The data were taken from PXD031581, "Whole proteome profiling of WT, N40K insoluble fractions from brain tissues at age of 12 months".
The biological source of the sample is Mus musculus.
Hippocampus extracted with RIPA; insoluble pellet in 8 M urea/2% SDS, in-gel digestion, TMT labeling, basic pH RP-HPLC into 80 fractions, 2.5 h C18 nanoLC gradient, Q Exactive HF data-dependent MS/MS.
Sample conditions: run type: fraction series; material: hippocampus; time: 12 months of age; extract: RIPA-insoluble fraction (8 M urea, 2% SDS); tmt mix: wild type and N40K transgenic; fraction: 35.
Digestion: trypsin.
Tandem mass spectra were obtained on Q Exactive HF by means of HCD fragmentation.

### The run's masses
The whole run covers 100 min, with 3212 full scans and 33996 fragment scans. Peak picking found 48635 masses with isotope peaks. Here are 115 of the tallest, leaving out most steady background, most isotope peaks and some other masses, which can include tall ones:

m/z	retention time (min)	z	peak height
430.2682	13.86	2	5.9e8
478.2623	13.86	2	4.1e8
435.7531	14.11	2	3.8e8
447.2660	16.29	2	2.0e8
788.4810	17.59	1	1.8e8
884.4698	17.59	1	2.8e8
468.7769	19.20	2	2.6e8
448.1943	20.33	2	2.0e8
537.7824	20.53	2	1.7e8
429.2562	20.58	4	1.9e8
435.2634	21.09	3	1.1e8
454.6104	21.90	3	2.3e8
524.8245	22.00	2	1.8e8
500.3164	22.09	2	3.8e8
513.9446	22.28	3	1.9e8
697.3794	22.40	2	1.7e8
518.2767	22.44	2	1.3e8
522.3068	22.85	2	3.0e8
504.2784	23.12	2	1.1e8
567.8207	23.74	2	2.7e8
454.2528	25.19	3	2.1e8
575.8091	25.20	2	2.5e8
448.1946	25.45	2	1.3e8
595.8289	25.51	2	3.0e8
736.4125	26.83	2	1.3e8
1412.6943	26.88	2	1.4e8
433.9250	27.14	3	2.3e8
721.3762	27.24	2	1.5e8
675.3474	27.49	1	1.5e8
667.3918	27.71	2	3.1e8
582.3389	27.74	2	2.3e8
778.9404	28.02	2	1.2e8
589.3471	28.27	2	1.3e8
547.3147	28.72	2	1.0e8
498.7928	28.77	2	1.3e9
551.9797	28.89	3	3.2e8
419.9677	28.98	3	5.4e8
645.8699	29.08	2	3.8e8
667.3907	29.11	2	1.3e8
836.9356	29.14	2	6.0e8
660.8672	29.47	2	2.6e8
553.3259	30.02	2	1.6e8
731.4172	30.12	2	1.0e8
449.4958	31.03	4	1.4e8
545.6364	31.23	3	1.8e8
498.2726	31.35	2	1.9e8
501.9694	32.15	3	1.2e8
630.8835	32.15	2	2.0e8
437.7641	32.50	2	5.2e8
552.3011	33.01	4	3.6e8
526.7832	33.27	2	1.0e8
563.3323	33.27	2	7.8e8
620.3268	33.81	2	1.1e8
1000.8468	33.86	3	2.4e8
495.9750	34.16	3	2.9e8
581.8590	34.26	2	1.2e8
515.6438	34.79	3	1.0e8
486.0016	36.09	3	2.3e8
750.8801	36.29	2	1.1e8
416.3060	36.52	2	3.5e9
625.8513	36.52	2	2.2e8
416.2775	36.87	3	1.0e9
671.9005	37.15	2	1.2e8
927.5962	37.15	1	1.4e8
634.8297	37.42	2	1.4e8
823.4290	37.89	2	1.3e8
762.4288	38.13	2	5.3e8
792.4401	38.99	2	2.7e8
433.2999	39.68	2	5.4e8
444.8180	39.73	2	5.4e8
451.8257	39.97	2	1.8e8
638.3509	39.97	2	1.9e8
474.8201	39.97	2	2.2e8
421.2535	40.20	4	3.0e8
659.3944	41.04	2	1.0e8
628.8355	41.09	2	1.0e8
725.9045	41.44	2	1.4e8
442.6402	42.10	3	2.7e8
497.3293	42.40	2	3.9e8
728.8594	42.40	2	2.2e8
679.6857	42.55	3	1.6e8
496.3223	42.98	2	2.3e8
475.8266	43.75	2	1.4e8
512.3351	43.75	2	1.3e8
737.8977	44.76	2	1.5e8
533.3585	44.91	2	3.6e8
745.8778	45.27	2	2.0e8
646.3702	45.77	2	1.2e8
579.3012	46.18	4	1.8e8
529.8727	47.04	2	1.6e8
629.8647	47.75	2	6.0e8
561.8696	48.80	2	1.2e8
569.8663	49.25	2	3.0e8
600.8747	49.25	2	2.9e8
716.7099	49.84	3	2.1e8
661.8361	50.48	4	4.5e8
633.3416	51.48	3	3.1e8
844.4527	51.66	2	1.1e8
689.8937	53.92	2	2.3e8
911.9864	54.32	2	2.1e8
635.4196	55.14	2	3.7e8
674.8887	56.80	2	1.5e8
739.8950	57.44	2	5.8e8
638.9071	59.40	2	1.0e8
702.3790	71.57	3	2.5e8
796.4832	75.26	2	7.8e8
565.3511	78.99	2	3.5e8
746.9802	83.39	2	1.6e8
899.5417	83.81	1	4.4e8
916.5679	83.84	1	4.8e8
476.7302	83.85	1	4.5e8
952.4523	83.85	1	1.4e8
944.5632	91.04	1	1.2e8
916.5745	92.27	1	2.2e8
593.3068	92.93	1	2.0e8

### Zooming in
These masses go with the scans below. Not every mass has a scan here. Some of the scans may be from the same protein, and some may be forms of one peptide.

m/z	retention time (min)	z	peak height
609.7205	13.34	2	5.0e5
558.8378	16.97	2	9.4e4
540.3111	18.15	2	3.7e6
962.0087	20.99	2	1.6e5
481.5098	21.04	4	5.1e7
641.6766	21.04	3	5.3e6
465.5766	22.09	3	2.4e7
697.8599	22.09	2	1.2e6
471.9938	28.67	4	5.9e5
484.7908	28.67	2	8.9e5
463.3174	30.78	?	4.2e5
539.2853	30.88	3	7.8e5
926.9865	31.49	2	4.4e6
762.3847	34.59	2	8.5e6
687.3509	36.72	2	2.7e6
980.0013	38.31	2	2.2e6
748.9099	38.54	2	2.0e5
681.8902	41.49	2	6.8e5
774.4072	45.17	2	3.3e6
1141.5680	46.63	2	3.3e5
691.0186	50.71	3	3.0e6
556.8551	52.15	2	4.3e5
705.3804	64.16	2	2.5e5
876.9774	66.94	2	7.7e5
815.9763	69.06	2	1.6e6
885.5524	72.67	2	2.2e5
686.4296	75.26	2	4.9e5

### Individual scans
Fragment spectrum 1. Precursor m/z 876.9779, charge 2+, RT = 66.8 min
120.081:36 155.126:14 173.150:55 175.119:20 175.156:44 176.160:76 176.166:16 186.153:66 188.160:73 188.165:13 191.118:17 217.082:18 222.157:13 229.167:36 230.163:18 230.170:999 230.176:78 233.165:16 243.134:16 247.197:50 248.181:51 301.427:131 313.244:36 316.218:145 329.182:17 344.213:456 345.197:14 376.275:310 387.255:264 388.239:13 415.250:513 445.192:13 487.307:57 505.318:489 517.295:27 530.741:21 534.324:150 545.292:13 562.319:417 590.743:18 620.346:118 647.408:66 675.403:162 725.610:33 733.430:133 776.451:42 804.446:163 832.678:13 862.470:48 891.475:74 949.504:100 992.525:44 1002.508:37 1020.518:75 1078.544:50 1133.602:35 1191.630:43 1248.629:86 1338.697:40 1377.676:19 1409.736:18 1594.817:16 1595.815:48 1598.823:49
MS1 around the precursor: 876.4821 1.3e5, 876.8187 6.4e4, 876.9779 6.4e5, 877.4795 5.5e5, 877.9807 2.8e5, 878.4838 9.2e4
Matched peaks:
- imm(F), 120.081
- int(ES), 217.082
- intact tag, 230.170
- int(LE), 243.134
- a1, 316.218
- b1, 344.213
- y1, 376.275
- a2, 387.255
- b2, 415.250
- int(SELD), 445.192
- y2-H2O, 487.307
- y2, 505.318
- a3, 534.324
- b3-NH3, 545.292
- b3, 562.319
- y3, 620.346
- a4, 647.408
- b4, 675.403
- y4, 733.430
- a5, 776.451
- b5, 804.446
- y5, 862.470
- b6, 891.475
- y6, 949.504
- a7, 992.525
- b7-H2O, 1002.508
- b7, 1020.518
- y7, 1078.544
- b8, 1133.602
- y8, 1191.630
- b9, 1248.629
- y9, 1338.697
- b10, 1377.676
- y10, 1409.736
ID: [+229.1629]-NAFLESELDEK[+229.1629]
Match probability: 99%
From: Nuclear distribution protein nudE homolog 1 (Nde1, Q9CZA6) (or a close relative)

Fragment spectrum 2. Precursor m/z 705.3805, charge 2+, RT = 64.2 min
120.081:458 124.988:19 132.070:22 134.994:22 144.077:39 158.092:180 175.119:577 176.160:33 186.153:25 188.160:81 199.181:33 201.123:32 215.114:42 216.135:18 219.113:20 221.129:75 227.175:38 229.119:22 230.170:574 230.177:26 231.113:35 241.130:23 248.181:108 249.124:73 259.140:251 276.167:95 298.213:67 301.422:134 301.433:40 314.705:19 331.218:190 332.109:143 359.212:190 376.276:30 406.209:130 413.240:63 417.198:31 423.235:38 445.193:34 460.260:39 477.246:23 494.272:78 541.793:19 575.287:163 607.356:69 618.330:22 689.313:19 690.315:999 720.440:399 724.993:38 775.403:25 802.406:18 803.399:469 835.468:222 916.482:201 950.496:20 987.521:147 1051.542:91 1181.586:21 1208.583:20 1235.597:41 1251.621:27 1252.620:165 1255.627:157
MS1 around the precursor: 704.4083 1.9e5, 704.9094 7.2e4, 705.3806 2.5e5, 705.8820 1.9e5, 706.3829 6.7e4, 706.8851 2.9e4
Matched peaks:
- imm(F), 120.081
- y1-NH3, 158.092
- y1, 175.119
- int(IL-CO), 199.181
- int(DI-CO), 201.123
- int(AF), 219.113
- int(FT-CO), 221.129
- int(IL), 227.175
- int(DI), 229.119
- intact tag, 230.170
- int(FT-H2O), 231.113
- int(FT), 249.124
- y2-NH3, 259.140
- y2, 276.167
- int(ILA), 298.213
- a1, 331.218
- int(TDD), 332.109
- b1, 359.212
- y3-NH3, 406.209
- int(DILA), 413.240
- y3, 423.235
- int(TDDI), 445.193
- b2, 460.260
- y4-NH3, 477.246
- y4, 494.272
- b3, 575.287
- y5, 607.356
- b4, 690.315
- y6, 720.440
- a5, 775.403
- b5, 803.399
- y7, 835.468
- b6, 916.482
- y8, 950.496
- b7, 987.521
- y9, 1051.542
ID: [+229.1629]-ETDDILAFTR
Match probability: 99%
From: Zinc transporter ZIP12 (Slc39a12, Q5FWH7)

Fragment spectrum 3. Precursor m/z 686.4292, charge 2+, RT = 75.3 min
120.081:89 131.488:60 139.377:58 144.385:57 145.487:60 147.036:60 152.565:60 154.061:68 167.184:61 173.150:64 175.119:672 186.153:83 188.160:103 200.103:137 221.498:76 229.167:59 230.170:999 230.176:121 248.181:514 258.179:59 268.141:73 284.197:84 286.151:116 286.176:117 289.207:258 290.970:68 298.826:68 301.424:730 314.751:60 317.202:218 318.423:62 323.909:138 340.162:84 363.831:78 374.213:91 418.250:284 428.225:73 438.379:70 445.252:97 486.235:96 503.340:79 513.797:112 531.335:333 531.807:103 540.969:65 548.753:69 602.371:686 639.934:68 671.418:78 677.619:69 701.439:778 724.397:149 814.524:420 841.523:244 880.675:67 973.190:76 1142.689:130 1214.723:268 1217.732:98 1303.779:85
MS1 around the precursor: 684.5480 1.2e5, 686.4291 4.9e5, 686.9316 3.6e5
Matched peaks:
- y1, 175.119
- int(AQ), 200.103
- intact tag, 230.170
- int(LAV), 284.197
- y2-NH3, 286.151
- int(TLA), 286.176
- a1, 289.207
- b1, 317.202
- y3, 374.213
- b2, 418.250
- y4-NH3, 428.225
- y4, 445.252
- a3, 503.340
- b3, 531.335
- b4, 602.371
- y6, 671.418
- b5, 701.439
- b6, 814.524
- y8, 841.523
ID: [+229.1629]-STLAVLIAAQR
Match probability: 99%
From: Ribonucleoprotein PTB-binding 2 (Raver2, Q7TPD6)

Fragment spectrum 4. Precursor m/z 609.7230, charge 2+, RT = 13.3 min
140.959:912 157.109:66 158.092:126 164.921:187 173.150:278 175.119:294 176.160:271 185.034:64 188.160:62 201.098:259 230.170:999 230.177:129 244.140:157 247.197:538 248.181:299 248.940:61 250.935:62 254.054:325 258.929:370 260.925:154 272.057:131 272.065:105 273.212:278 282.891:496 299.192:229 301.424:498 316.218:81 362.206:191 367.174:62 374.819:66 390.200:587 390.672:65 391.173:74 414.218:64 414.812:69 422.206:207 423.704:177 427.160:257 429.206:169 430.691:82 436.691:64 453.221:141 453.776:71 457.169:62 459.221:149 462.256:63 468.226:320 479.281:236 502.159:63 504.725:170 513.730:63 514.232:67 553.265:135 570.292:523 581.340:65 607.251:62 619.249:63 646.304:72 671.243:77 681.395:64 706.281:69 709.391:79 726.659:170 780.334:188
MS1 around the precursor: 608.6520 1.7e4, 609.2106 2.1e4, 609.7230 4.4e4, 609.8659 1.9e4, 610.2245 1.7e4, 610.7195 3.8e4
Matched peaks: -
ID: unassigned

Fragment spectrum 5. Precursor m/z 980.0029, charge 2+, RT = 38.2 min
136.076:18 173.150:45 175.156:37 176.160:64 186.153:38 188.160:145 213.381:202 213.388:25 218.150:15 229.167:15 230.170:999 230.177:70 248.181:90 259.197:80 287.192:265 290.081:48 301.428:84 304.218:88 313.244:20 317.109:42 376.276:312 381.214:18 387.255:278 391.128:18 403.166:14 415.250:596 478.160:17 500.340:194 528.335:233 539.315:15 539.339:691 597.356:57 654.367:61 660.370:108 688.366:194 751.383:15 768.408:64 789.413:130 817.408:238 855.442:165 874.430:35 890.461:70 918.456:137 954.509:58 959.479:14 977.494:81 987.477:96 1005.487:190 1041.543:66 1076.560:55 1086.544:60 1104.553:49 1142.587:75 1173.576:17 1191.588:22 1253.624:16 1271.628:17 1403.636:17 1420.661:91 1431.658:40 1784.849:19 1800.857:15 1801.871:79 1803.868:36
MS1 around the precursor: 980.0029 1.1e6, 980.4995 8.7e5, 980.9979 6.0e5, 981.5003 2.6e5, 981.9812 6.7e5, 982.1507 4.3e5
Matched peaks:
- imm(Y), 136.076
- intact tag, 230.170
- a1, 259.197
- b1, 287.192
- int(C[+57.0215]E), 290.081
- int(SND), 317.109
- y1, 376.276
- a2, 387.255
- int(C[+57.0215]ET), 391.128
- int(LC[+57.0215]E), 403.166
- b2, 415.250
- int(C[+57.0215]ETS), 478.160
- a3, 500.340
- b3, 528.335
- y2, 539.339
- y3, 654.367
- a4, 660.370
- b4, 688.366
- y4-NH3, 751.383
- y4, 768.408
- a5, 789.413
- b5, 817.408
- y5, 855.442
- a6, 890.461
- b6, 918.456
- y6, 954.509
- a7, 977.494
- b7-H2O, 987.477
- b7, 1005.487
- y7, 1041.543
- a8, 1076.560
- b8-H2O, 1086.544
- b8, 1104.553
- y8, 1142.587
- b9-H2O, 1173.576
- b9, 1191.588
- y9-H2O, 1253.624
- y9, 1271.628
- b11-NH3, 1403.636
- b11, 1420.661
- y10, 1431.658
ID: [+229.1629]-GQLC[+57.0215]ETSVSNDYK[+229.1629]
Match probability: 99%
From: Protein arginine N-methyltransferase 8 (Prmt8, Q6PAK3)

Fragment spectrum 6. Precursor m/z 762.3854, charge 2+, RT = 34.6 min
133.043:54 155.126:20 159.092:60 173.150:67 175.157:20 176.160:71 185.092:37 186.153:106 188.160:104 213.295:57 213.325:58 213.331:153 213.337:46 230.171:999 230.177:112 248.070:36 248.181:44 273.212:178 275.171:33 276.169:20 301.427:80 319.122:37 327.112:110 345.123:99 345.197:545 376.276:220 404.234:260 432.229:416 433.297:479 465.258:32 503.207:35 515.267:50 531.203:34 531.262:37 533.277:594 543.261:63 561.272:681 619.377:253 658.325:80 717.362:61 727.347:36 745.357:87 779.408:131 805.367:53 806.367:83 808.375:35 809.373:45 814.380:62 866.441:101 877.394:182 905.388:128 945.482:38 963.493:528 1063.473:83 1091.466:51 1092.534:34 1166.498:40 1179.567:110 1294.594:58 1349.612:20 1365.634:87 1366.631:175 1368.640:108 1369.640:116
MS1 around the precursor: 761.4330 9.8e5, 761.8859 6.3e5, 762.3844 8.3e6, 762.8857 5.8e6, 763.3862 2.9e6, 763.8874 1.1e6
Matched peaks:
- imm(C(cam)), 133.043
- imm(W), 159.092
- int(PS), 185.092
- intact tag, 230.171
- int(SC[+57.0215]), 248.070
- int(PSC[+57.0215]-H2O), 327.112
- int(PSC[+57.0215]), 345.123
- b1, 345.197
- y1, 376.276
- a2, 404.234
- b2, 432.229
- y2, 433.297
- int(PSC[+57.0215]W), 531.203
- a3, 533.277
- b3-H2O, 543.261
- b3, 561.272
- y3, 619.377
- b4, 658.325
- a5, 717.362
- b5-H2O, 727.347
- b5, 745.357
- y4, 779.408
- y5, 866.441
- a6, 877.394
- b6, 905.388
- y6-H2O, 945.482
- y6, 963.493
- a7, 1063.473
- b7, 1091.466
- y7, 1092.534
- y8, 1179.567
ID: [+229.1629]-DSEPSC[+57.0215]WGK[+229.1629]
Match probability: 99%
From: Plakophilin-4 (Pkp4, Q68FH0)

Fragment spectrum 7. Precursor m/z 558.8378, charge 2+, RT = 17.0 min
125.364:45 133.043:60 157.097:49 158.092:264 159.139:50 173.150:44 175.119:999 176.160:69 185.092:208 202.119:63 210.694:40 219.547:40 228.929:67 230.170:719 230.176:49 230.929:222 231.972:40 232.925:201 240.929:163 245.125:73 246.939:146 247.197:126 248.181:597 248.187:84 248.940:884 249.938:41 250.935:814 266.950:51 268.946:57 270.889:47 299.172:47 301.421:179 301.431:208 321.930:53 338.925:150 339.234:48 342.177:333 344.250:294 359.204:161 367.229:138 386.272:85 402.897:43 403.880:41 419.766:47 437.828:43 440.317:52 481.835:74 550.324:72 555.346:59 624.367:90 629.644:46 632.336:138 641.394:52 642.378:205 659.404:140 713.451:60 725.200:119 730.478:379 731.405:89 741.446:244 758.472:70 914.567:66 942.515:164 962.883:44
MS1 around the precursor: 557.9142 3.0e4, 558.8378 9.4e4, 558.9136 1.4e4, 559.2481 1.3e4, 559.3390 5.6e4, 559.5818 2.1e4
Matched peaks:
- y1-NH3, 158.092
- y1, 175.119
- intact tag, 230.170
- y2-NH3, 245.125
- y3-NH3, 342.177
- y3, 359.204
- b1, 386.272
- p-NH3(2+), 550.324
- b3-NH3, 555.346
- y6, 632.336
- b4-H2O, 641.394
- b4-NH3, 642.378
- b4, 659.404
- a5, 730.478
- y7, 731.405
- b5-NH3, 741.446
- b5, 758.472
ID: [+229.1629]-RVSSVPSR
Match probability: 85%
From: Plakophilin-4 (Pkp4, Q68FH0)

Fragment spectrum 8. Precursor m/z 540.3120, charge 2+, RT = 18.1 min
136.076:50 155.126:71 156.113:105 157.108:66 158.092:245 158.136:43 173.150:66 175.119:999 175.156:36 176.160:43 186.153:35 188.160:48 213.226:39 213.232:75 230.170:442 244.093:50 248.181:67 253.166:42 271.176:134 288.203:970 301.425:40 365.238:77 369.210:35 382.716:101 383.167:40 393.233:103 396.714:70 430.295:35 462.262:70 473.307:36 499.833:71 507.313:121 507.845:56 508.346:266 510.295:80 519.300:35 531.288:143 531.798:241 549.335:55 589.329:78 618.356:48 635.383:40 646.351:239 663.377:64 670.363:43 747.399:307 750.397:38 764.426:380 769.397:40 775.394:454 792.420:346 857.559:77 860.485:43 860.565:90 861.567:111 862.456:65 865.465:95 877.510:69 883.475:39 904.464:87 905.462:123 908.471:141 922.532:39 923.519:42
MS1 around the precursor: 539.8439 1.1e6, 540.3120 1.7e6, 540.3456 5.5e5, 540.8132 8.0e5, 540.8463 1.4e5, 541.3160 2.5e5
Matched peaks:
- imm(Y), 136.076
- y1-H2O, 157.108
- y1-NH3, 158.092
- y1, 175.119
- intact tag, 230.170
- int(GGE), 244.093
- y2-NH3, 271.176
- y2, 288.203
- a1, 365.238
- b1, 393.233
- b5(2+), 396.714
- y5, 531.288
- p-NH3(2+), 531.798
- b2, 549.335
- b3-NH3, 589.329
- a4, 635.383
- b4-NH3, 646.351
- b4, 663.377
- y6-NH3, 670.363
- a5, 764.426
- b5-NH3, 775.394
- b5, 792.420
ID: [+229.1629]-YRGGEIR
Match probability: 95%
From: Cytochrome b-c1 complex subunit 2, mitochondrial (Uqcrc2, Q9DB77)

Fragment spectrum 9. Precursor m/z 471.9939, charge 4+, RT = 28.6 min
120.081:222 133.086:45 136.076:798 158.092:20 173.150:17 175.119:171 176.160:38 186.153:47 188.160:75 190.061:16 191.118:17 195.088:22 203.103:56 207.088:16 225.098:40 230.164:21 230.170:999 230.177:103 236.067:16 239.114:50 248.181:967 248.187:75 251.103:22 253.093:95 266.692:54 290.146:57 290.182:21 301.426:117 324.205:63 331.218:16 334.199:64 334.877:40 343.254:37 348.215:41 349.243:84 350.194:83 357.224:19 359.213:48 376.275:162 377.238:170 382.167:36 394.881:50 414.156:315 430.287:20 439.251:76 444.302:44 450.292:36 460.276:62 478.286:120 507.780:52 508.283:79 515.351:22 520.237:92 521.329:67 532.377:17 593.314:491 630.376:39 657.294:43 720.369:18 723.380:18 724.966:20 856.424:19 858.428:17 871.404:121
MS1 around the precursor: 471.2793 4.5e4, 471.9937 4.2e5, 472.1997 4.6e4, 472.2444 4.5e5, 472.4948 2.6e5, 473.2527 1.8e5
Matched peaks:
- imm(F), 120.081
- imm(Y), 136.076
- intact tag, 230.170
- y2(2+), 266.692
- y3(2+), 324.205
- a1, 349.243
- y1, 376.275
- b1, 377.238
- y5(2+), 439.251
- a2, 450.292
- b2-H2O, 460.276
- b2, 478.286
- y6(2+), 507.780
- y2-NH3, 515.351
- y2, 532.377
- b3, 593.314
- y3-NH3, 630.376
- b5, 871.404
ID: [+229.1629]-FTDYDHTEDRK[+229.1629]
Match probability: 99%
From: ATPase family, AAA domain containing 2B (Atad2b, E9Q166)

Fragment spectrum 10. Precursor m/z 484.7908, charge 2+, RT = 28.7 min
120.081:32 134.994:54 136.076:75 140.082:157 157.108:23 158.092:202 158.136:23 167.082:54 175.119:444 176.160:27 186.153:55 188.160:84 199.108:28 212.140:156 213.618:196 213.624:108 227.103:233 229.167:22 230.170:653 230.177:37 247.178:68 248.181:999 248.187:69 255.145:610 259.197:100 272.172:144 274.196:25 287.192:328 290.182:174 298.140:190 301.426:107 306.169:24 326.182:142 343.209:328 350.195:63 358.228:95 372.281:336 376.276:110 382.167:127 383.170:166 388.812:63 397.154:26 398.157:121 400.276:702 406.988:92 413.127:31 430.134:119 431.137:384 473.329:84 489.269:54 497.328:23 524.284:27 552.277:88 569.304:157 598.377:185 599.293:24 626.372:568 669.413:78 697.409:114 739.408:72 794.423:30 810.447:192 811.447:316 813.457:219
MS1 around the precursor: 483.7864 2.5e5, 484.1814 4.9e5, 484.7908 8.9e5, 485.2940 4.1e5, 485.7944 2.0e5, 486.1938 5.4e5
Matched peaks:
- y1-H2O, 157.108
- y1-NH3, 158.092
- y1, 175.119
- int(PE-CO), 199.108
- int(PE), 227.103
- intact tag, 230.170
- y2-NH3, 255.145
- a1, 259.197
- y2, 272.172
- b1, 287.192
- int(PEA), 298.140
- y3-NH3, 326.182
- y3, 343.209
- a2, 372.281
- b2, 400.276
- b3, 497.328
- y5-NH3, 552.277
- y5, 569.304
- a4, 598.377
- b4, 626.372
- a5, 669.413
- b5, 697.409
ID: [+229.1629]-GLPEAPR
Match probability: 99%
From: Embryonic growth/differentiation factor 1 (Gdf1, P20863) (or a close relative)

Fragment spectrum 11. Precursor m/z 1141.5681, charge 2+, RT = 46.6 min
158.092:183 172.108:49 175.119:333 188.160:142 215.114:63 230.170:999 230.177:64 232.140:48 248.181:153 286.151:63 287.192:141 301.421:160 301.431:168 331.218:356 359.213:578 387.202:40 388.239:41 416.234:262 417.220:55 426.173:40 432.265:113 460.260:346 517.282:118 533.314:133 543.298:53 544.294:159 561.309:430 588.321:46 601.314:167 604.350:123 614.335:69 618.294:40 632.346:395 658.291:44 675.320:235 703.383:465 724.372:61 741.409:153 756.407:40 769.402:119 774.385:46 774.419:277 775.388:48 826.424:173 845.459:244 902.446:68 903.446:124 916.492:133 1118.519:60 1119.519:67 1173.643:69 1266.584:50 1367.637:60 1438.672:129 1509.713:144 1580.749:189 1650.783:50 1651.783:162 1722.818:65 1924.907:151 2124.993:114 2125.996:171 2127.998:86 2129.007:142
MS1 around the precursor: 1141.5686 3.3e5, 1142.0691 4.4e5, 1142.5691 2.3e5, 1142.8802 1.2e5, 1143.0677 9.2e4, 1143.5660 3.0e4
Matched peaks:
- y1-NH3, 158.092
- y1, 175.119
- y2-NH3, 215.114
- intact tag, 230.170
- y2, 232.140
- y3-NH3, 286.151
- a1, 331.218
- b1, 359.213
- y5, 417.220
- a2, 432.265
- b2, 460.260
- a3, 533.314
- b3-H2O, 543.298
- b3, 561.309
- a4, 604.350
- b4-H2O, 614.335
- y8, 618.294
- b4, 632.346
- y9-NH3, 658.291
- y9, 675.320
- b5, 703.383
- b6-H2O, 756.407
- y10, 774.385
- b6, 774.419
- b7, 845.459
- y11, 902.446
- b8, 916.492
- y13, 1118.519
- y13 M+1, 1119.519
- y19, 1650.783
ID: [+229.1629]-Q[+0.9840]TTAAAAATFSEQVGGGSGGAGR
Match probability: 99%
From: Synapsin-1 (Syn1, O88935)

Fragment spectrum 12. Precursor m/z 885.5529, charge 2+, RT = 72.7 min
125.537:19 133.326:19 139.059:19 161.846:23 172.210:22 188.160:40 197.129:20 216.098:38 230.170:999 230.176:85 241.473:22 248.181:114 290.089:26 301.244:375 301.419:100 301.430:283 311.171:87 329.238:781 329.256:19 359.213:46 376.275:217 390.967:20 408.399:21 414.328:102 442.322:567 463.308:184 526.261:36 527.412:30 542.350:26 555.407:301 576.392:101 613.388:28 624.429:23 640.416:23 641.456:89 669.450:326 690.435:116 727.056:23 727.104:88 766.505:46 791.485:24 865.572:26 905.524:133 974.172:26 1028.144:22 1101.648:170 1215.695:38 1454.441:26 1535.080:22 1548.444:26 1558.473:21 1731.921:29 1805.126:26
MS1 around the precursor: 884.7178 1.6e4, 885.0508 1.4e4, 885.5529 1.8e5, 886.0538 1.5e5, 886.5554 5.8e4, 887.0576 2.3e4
Matched peaks:
- int(PV), 197.129
- int(NT), 216.098
- intact tag, 230.170
- a1, 301.244
- int(NPV), 311.171
- b1, 329.238
- y1, 376.275
- a2, 414.328
- b2, 442.322
- y2, 463.308
- int(PVNTN), 526.261
- a3, 527.412
- b3, 555.407
- y3, 576.392
- a4, 641.456
- b4, 669.450
- y4, 690.435
- b5, 766.505
- y5, 791.485
- b6, 865.572
- y6, 905.524
- y8, 1101.648
- y9, 1215.695
ID: [+229.1629]-VILNPVNTNLSK[+229.1629]
Match probability: 99%
From: Kinesin family member 13B (Kif13b, A0A286YCV9)

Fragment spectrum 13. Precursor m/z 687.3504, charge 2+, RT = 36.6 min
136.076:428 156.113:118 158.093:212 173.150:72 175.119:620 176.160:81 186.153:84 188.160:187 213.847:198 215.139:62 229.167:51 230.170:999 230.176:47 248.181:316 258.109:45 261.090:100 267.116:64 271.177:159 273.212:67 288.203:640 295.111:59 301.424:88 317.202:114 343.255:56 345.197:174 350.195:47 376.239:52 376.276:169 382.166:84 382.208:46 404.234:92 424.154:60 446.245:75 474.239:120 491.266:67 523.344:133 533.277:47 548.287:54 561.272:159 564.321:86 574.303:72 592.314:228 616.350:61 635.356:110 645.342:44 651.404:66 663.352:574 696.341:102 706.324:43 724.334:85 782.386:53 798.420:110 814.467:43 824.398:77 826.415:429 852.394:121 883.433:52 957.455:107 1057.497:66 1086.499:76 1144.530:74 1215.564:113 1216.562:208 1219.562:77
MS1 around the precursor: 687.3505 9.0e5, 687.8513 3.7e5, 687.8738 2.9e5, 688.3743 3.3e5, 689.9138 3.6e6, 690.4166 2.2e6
Matched peaks:
- imm(Y), 136.076
- y1-NH3, 158.093
- y1, 175.119
- intact tag, 230.170
- int(ME), 261.090
- int(YM-CO), 267.116
- y2-NH3, 271.177
- y2, 288.203
- int(YM), 295.111
- b1, 317.202
- a2, 376.239
- b2, 404.234
- int(YME), 424.154
- b3, 491.266
- y4, 548.287
- a4, 564.321
- b4-H2O, 574.303
- b4, 592.314
- a5, 635.356
- b5-H2O, 645.342
- b5, 663.352
- y6, 782.386
- a6, 798.420
- b6, 826.415
- y7, 883.433
- b7, 957.455
- y9, 1057.497
- b8, 1086.499
ID: [+229.1629]-SSSTAYMELR
Match probability: 99%
From: MAb 31C6 heavy chain (HC, A0A0B6VMB2)
Looks chimeric with: [+229.1629]-DESYQFK[+229.1629], 2+, precursor 687.87. Ions: y1 376.276, b2 474.239, y2 523.344, b3 561.272, y3 651.404, b4 724.334, y4 814.467, b5 852.394

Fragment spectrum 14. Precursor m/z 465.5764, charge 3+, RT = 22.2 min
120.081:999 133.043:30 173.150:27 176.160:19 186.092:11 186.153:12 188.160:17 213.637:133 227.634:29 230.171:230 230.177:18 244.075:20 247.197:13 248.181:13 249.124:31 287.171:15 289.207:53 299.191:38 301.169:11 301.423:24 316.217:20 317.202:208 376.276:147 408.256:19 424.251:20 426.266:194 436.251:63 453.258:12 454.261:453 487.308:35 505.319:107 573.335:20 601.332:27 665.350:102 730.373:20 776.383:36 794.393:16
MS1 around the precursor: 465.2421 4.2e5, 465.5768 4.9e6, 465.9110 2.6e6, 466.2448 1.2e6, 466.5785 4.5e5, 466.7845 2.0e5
Matched peaks:
- imm(F), 120.081
- imm(C(cam)), 133.043
- b2(2+), 227.634
- intact tag, 230.171
- a1, 289.207
- b3(2+), 301.169
- b1, 317.202
- y1, 376.276
- a2, 426.266
- b2-H2O, 436.251
- b2, 454.261
- y2-H2O, 487.308
- y2, 505.319
- a3, 573.335
- b3, 601.332
- y3, 665.350
- b4, 730.373
- y4-H2O, 776.383
- y4, 794.393
ID: [+229.1629]-SHFEC[+57.0215]EK[+229.1629]
Match probability: 99%
From: Tight junction protein 2 (Tjp2, Q9Z0U1)

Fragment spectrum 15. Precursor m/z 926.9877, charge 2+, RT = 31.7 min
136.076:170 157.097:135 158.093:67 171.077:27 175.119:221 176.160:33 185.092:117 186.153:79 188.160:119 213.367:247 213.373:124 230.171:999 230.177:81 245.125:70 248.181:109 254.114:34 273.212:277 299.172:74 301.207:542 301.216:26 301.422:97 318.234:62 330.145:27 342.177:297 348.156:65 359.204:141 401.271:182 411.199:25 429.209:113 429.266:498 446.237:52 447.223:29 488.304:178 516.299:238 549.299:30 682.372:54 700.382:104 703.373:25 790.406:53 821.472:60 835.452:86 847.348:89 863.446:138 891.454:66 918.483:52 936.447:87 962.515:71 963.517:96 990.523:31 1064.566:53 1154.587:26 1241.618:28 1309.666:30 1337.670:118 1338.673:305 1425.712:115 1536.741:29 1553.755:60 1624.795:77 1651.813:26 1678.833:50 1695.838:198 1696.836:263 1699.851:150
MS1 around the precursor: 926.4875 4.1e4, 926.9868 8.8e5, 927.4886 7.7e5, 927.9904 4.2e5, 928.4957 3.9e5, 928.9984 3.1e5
Matched peaks:
- imm(Y), 136.076
- int(GV), 157.097
- y1-NH3, 158.093
- y1, 175.119
- int(SP), 185.092
- intact tag, 230.171
- y2-NH3, 245.125
- a1, 273.212
- b1, 301.207
- int(PSY-H2O), 330.145
- y3-NH3, 342.177
- int(PSY), 348.156
- y3, 359.204
- a2, 401.271
- y4-NH3, 429.209
- b2, 429.266
- y4, 446.237
- int(PSYV), 447.223
- a3, 488.304
- b3, 516.299
- b5-H2O, 682.372
- b5, 700.382
- y7, 703.373
- y8, 790.406
- a6, 835.452
- b6, 863.446
- y9, 891.454
- b7, 962.515
- y10, 990.523
- y13, 1337.670
ID: [+229.1629]-AQSPSYVTSTGVSPSR
Match probability: 99%
From: Plakophilin-4 (Pkp4, Q68FH0)

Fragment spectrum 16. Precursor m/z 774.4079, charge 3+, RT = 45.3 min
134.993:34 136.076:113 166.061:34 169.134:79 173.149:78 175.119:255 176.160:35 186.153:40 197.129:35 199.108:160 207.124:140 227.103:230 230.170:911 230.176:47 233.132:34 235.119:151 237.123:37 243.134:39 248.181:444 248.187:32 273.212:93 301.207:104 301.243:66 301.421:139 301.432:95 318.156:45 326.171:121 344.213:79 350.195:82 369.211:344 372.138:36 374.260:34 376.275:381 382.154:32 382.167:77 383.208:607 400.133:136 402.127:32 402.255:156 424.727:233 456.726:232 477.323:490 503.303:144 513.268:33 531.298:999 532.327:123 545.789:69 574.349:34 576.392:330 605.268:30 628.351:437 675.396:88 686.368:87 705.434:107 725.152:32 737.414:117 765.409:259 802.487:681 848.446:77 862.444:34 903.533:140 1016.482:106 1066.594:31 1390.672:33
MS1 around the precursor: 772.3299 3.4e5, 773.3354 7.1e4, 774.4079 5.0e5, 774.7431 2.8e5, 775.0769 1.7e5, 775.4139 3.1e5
Matched peaks:
- imm(Y), 136.076
- int(TP), 199.108
- int(PH-CO), 207.124
- int(EP), 227.103
- intact tag, 230.170
- int(PH), 235.119
- int(LE), 243.134
- a1, 273.212
- b1, 301.207
- int(PEV), 326.171
- y4-H2O(2+), 344.213
- a2, 374.260
- y1, 376.275
- int(PHM[+15.9949]), 382.154
- b5(2+), 383.208
- b2, 402.255
- b6(2+), 456.726
- y2, 477.323
- a3, 503.303
- b7(2+), 513.268
- b3, 531.298
- y3, 576.392
- b4, 628.351
- y4, 705.434
- a5, 737.414
- b5, 765.409
- y5, 802.487
- b6-CH4SO, 848.446
- y6, 903.533
- y7, 1066.594
ID: [+229.1629]-ATEPHM[+15.9949]LETYTPEVTK[+229.1629]
Match probability: 99%
From: Exportin-7 (Xpo7, Q9EPK7)
Looks chimeric with: [+229.1629]-VGGQDSAGDLMIR, 2+, precursor 774.41. Ions: y1 175.119, y4 532.327, b5 686.368, y8 862.444, b9 1016.482

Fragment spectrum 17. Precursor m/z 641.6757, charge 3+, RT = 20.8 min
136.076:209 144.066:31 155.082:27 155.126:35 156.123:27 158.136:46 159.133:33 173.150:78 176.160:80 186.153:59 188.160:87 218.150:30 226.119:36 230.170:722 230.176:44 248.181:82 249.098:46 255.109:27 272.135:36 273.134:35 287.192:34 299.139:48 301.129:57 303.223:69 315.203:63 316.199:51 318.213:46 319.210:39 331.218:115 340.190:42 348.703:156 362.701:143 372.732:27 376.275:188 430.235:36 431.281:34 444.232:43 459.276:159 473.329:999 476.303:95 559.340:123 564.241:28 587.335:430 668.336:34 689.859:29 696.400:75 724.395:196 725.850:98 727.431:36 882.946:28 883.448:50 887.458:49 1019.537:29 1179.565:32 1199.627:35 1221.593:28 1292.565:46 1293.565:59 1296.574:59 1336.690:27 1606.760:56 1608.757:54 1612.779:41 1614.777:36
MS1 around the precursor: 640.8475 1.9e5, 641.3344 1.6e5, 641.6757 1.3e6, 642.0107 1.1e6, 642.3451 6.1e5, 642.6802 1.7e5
Matched peaks:
- imm(Y), 136.076
- intact tag, 230.170
- int(RD), 272.135
- int(HY-CO), 273.134
- int(HY), 301.129
- a1, 303.223
- b1, 331.218
- b4(2+), 362.701
- y4(2+), 372.732
- y1, 376.275
- a2, 431.281
- b5(2+), 444.232
- b2, 459.276
- y2, 473.329
- a3, 559.340
- int(YERD), 564.241
- b3, 587.335
- b8(2+), 668.336
- a4, 696.400
- b4, 724.395
- b9(2+), 725.850
- y4-NH3, 727.431
- b5, 887.458
- y6-NH3, 1019.537
- b7, 1179.565
- y7, 1199.627
- y8, 1336.690
ID: [+229.1629]-TQQHYYERDPK[+229.1629]
Match probability: 99%
From: Glycogen phosphorylase, brain form (Pygb, Q8CI94)

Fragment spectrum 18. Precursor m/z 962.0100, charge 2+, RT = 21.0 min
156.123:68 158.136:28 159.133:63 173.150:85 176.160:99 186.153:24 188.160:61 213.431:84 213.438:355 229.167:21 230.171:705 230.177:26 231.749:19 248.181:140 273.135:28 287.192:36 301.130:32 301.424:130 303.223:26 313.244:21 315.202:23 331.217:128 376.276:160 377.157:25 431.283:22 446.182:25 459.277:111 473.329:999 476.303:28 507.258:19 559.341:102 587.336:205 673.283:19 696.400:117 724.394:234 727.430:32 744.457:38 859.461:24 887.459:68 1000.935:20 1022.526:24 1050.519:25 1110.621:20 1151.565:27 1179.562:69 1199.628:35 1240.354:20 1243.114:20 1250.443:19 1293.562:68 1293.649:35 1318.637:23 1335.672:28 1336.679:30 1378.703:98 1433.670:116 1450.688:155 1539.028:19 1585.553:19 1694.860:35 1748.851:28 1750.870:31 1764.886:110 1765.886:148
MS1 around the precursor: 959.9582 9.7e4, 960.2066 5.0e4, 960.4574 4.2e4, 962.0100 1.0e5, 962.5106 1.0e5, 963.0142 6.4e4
The same neutral mass as scan 17, at another charge and at about the same time. Shared peaks include scan 17's b3, b4, b5, b7, y1, y2, y7 and y8.
Matched peaks:
- intact tag, 230.171
- int(HY-CO), 273.135
- int(HY), 301.130
- a1, 303.223
- b1, 331.217
- y1, 376.276
- a2, 431.283
- b2, 459.277
- y2, 473.329
- a3, 559.341
- b3, 587.336
- a4, 696.400
- b4, 724.394
- y4-NH3, 727.430
- y4, 744.457
- a5, 859.461
- b5, 887.459
- a6, 1022.526
- b6, 1050.519
- a7, 1151.565
- b7, 1179.562
- y7, 1199.628
- b8-NH3, 1318.637
- b8, 1335.672
- y8, 1336.679
- b9-NH3, 1433.670
- b9, 1450.688
ID: [+229.1629]-TQQHYYERDPK[+229.1629]
Match probability: 99%
From: Glycogen phosphorylase, brain form (Pygb, Q8CI94)

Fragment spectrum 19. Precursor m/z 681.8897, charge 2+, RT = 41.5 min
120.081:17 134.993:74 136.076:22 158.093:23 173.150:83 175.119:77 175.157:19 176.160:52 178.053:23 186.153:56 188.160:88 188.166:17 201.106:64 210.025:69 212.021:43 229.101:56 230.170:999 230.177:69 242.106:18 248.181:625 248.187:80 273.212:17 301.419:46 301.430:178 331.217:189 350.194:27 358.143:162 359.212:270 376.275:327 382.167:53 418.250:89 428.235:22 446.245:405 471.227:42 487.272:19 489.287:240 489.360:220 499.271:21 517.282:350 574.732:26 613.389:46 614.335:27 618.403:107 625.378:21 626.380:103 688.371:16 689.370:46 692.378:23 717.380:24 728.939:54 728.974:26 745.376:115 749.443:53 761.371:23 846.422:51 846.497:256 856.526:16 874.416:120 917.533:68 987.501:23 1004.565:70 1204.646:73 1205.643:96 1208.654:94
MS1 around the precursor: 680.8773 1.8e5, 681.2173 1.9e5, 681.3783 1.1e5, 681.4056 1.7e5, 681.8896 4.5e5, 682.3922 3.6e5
Matched peaks:
- int(PM-CO), 201.106
- int(PM), 229.101
- intact tag, 230.170
- a1, 331.217
- int(PME), 358.143
- b1, 359.212
- y1, 376.275
- a2, 418.250
- b2-H2O, 428.235
- b2, 446.245
- int(PMEL), 471.227
- a3, 489.287
- y2, 489.360
- b3-H2O, 499.271
- b3, 517.282
- b4, 614.335
- y3, 618.403
- a5, 717.380
- b5, 745.376
- y4, 749.443
- a6, 846.422
- y5, 846.497
- b6, 874.416
- y6, 917.533
- b7, 987.501
- y7, 1004.565
ID: [+229.1629]-ESAPMELK[+229.1629]
Match probability: 99%
From: Proline-rich coiled-coil 2B (Prrc2b, F8WHT3)

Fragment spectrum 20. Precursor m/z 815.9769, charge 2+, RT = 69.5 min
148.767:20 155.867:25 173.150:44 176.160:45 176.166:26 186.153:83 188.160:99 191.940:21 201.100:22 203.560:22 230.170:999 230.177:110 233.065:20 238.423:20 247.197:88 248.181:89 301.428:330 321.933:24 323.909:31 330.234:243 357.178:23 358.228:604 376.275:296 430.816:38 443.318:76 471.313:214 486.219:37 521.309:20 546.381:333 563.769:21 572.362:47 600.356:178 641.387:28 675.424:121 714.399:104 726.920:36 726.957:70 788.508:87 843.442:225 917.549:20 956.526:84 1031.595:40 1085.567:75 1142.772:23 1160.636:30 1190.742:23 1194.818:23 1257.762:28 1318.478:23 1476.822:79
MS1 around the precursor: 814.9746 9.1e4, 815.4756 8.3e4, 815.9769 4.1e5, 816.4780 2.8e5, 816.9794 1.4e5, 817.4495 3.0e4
Matched peaks:
- intact tag, 230.170
- a1, 330.234
- int(LEN), 357.178
- b1, 358.228
- y1, 376.275
- a2, 443.318
- b2, 471.313
- int(LENE), 486.219
- y3, 546.381
- a3, 572.362
- b3, 600.356
- y4, 675.424
- b4, 714.399
- y5, 788.508
- b5, 843.442
- y6, 917.549
- b6, 956.526
- y7, 1031.595
- b7, 1085.567
- y8, 1160.636
ID: [+229.1629]-QLENELEGLK[+229.1629]
Match probability: 99%
From: Serine/threonine-protein kinase MRCK alpha (Cdc42bpa, Q3UU96)

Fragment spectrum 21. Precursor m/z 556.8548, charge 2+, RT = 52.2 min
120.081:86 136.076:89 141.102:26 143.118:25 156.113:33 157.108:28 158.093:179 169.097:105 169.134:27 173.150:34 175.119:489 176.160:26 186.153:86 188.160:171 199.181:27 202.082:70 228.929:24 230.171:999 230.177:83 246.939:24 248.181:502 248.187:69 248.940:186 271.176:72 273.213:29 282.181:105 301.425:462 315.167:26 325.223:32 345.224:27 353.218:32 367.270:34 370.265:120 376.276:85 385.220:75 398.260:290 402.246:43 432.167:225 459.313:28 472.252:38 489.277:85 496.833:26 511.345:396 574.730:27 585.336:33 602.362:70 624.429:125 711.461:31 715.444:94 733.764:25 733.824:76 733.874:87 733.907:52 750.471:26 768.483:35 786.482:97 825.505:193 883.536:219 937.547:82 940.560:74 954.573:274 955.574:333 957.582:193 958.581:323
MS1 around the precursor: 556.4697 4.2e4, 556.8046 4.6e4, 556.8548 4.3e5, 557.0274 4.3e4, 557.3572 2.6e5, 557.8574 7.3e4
Matched peaks: -
ID: unknown

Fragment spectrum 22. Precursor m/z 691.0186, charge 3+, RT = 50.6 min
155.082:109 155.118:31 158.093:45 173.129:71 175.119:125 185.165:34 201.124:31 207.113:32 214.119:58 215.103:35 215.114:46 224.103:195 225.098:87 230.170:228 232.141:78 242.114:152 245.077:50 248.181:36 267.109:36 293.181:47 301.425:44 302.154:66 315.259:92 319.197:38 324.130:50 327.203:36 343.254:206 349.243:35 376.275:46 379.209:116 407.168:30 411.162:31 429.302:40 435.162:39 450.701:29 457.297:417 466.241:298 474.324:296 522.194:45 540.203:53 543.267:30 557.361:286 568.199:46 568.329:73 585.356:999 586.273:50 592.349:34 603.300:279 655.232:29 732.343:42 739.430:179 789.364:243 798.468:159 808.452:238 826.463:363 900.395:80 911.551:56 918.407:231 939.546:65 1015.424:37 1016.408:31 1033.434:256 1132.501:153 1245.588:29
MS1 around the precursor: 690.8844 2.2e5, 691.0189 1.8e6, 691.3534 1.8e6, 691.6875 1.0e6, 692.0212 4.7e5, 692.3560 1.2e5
Matched peaks:
- int(PG), 155.082
- y1-NH3, 158.093
- int(SI-CO), 173.129
- y1, 175.119
- int(SI), 201.124
- int(VD), 215.103
- y2-NH3, 215.114
- int(PGS-H2O), 224.103
- int(HS), 225.098
- intact tag, 230.170
- y2, 232.141
- int(PGS), 242.114
- int(DE), 245.077
- int(EH), 267.109
- y5(2+), 302.154
- a1, 315.259
- int(GEH), 324.130
- b1, 343.254
- y3, 379.209
- int(GEHS), 411.162
- a2, 429.302
- y8-H2O(2+), 450.701
- b2, 457.297
- y4, 466.241
- a3, 557.361
- b3-NH3, 568.329
- b3, 585.356
- y5-NH3, 586.273
- y5, 603.300
- y6, 732.343
- b5, 739.430
- y7, 789.364
- a6, 798.468
- b6-H2O, 808.452
- b6, 826.463
- y8-H2O, 900.395
- a7, 911.551
- y8, 918.407
- b7, 939.546
- y9-H2O, 1015.424
- y9-NH3, 1016.408
- y9, 1033.434
- y10, 1132.501
- y11, 1245.588
ID: [+229.1629]-LNQPGSIVDEGEHSFGR
Match probability: 99%
From: Rab11 family-interacting protein 2 (Rab11fip2, G3XA57)

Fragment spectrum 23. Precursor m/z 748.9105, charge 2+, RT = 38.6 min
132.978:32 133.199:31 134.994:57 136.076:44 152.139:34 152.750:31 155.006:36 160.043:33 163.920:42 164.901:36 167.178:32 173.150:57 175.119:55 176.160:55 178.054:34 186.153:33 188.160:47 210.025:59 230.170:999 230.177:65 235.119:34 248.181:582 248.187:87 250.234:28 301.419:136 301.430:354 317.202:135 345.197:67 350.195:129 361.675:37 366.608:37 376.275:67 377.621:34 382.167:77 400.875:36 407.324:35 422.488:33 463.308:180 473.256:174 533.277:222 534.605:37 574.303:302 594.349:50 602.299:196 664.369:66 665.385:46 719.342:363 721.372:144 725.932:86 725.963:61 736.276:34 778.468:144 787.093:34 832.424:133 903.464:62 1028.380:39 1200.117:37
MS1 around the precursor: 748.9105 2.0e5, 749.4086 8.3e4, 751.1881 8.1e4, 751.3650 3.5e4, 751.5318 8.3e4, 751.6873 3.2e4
Matched peaks:
- intact tag, 230.170
- b1, 317.202
- y1, 376.275
- y2, 463.308
- b3, 533.277
- y3, 594.349
- y4, 665.385
- b5, 719.342
- y5, 778.468
- b6, 832.424
- b7, 903.464
ID: [+229.1629]-STDADLAMSK[+229.1629]
Match probability: 99%
From: Bridging integrator 3 (Bin3, Q9JI08)

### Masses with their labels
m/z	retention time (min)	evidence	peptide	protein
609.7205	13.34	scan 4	unassigned	-
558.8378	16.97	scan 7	[+229.1629]-RVSSVPSR	Pkp4
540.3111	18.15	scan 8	[+229.1629]-YRGGEIR	Uqcrc2
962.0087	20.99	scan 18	[+229.1629]-TQQHYYERDPK[+229.1629]	Pygb
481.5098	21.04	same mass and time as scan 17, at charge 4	[+229.1629]-TQQHYYERDPK[+229.1629]	Pygb
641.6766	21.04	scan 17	[+229.1629]-TQQHYYERDPK[+229.1629]	Pygb
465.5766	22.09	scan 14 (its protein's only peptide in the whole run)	[+229.1629]-SHFEC[+57.0215]EK[+229.1629]	Tjp2 (rests on one peptide)
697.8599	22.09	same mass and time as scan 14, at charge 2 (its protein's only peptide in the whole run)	[+229.1629]-SHFEC[+57.0215]EK[+229.1629]	Tjp2 (rests on one peptide)
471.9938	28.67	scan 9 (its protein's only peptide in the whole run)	[+229.1629]-FTDYDHTEDRK[+229.1629]	Atad2b (rests on one peptide)
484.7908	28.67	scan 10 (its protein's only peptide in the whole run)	[+229.1629]-GLPEAPR	Gdf1 (or a close relative) (rests on one peptide)
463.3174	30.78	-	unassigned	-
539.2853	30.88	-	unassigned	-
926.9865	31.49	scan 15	[+229.1629]-AQSPSYVTSTGVSPSR	Pkp4
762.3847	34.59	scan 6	[+229.1629]-DSEPSC[+57.0215]WGK[+229.1629]	Pkp4
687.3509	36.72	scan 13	[+229.1629]-SSSTAYMELR	MAb 31C6 heavy chain (A0A0B6VMB2)
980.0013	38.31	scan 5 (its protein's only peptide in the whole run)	[+229.1629]-GQLC[+57.0215]ETSVSNDYK[+229.1629]	Prmt8 (rests on one peptide)
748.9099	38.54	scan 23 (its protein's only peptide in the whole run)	[+229.1629]-STDADLAMSK[+229.1629]	Bin3 (rests on one peptide)
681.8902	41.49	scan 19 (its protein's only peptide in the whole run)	[+229.1629]-ESAPMELK[+229.1629]	Prrc2b (rests on one peptide)
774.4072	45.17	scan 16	[+229.1629]-ATEPHM[+15.9949]LETYTPEVTK[+229.1629]	Xpo7
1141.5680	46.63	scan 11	[+229.1629]-Q[+0.9840]TTAAAAATFSEQVGGGSGGAGR	Syn1
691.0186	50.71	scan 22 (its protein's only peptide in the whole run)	[+229.1629]-LNQPGSIVDEGEHSFGR	Rab11fip2 (rests on one peptide)
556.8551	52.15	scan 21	unassigned	-
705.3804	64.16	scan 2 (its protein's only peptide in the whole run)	[+229.1629]-ETDDILAFTR	Slc39a12 (rests on one peptide)
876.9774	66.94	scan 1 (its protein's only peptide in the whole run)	[+229.1629]-NAFLESELDEK[+229.1629]	Nde1 (or a close relative) (rests on one peptide)
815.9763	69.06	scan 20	[+229.1629]-QLENELEGLK[+229.1629]	Cdc42bpa
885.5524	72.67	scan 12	[+229.1629]-VILNPVNTNLSK[+229.1629]	Kif13b
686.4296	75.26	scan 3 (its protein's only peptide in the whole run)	[+229.1629]-STLAVLIAAQR	Raver2 (rests on one peptide)

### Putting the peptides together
- Scans 6, 7 and 15: 3 peptides of Plakophilin-4 (Pkp4, Q68FH0). These scans cover residues 210-233 and 779-787 of its 1190 residues.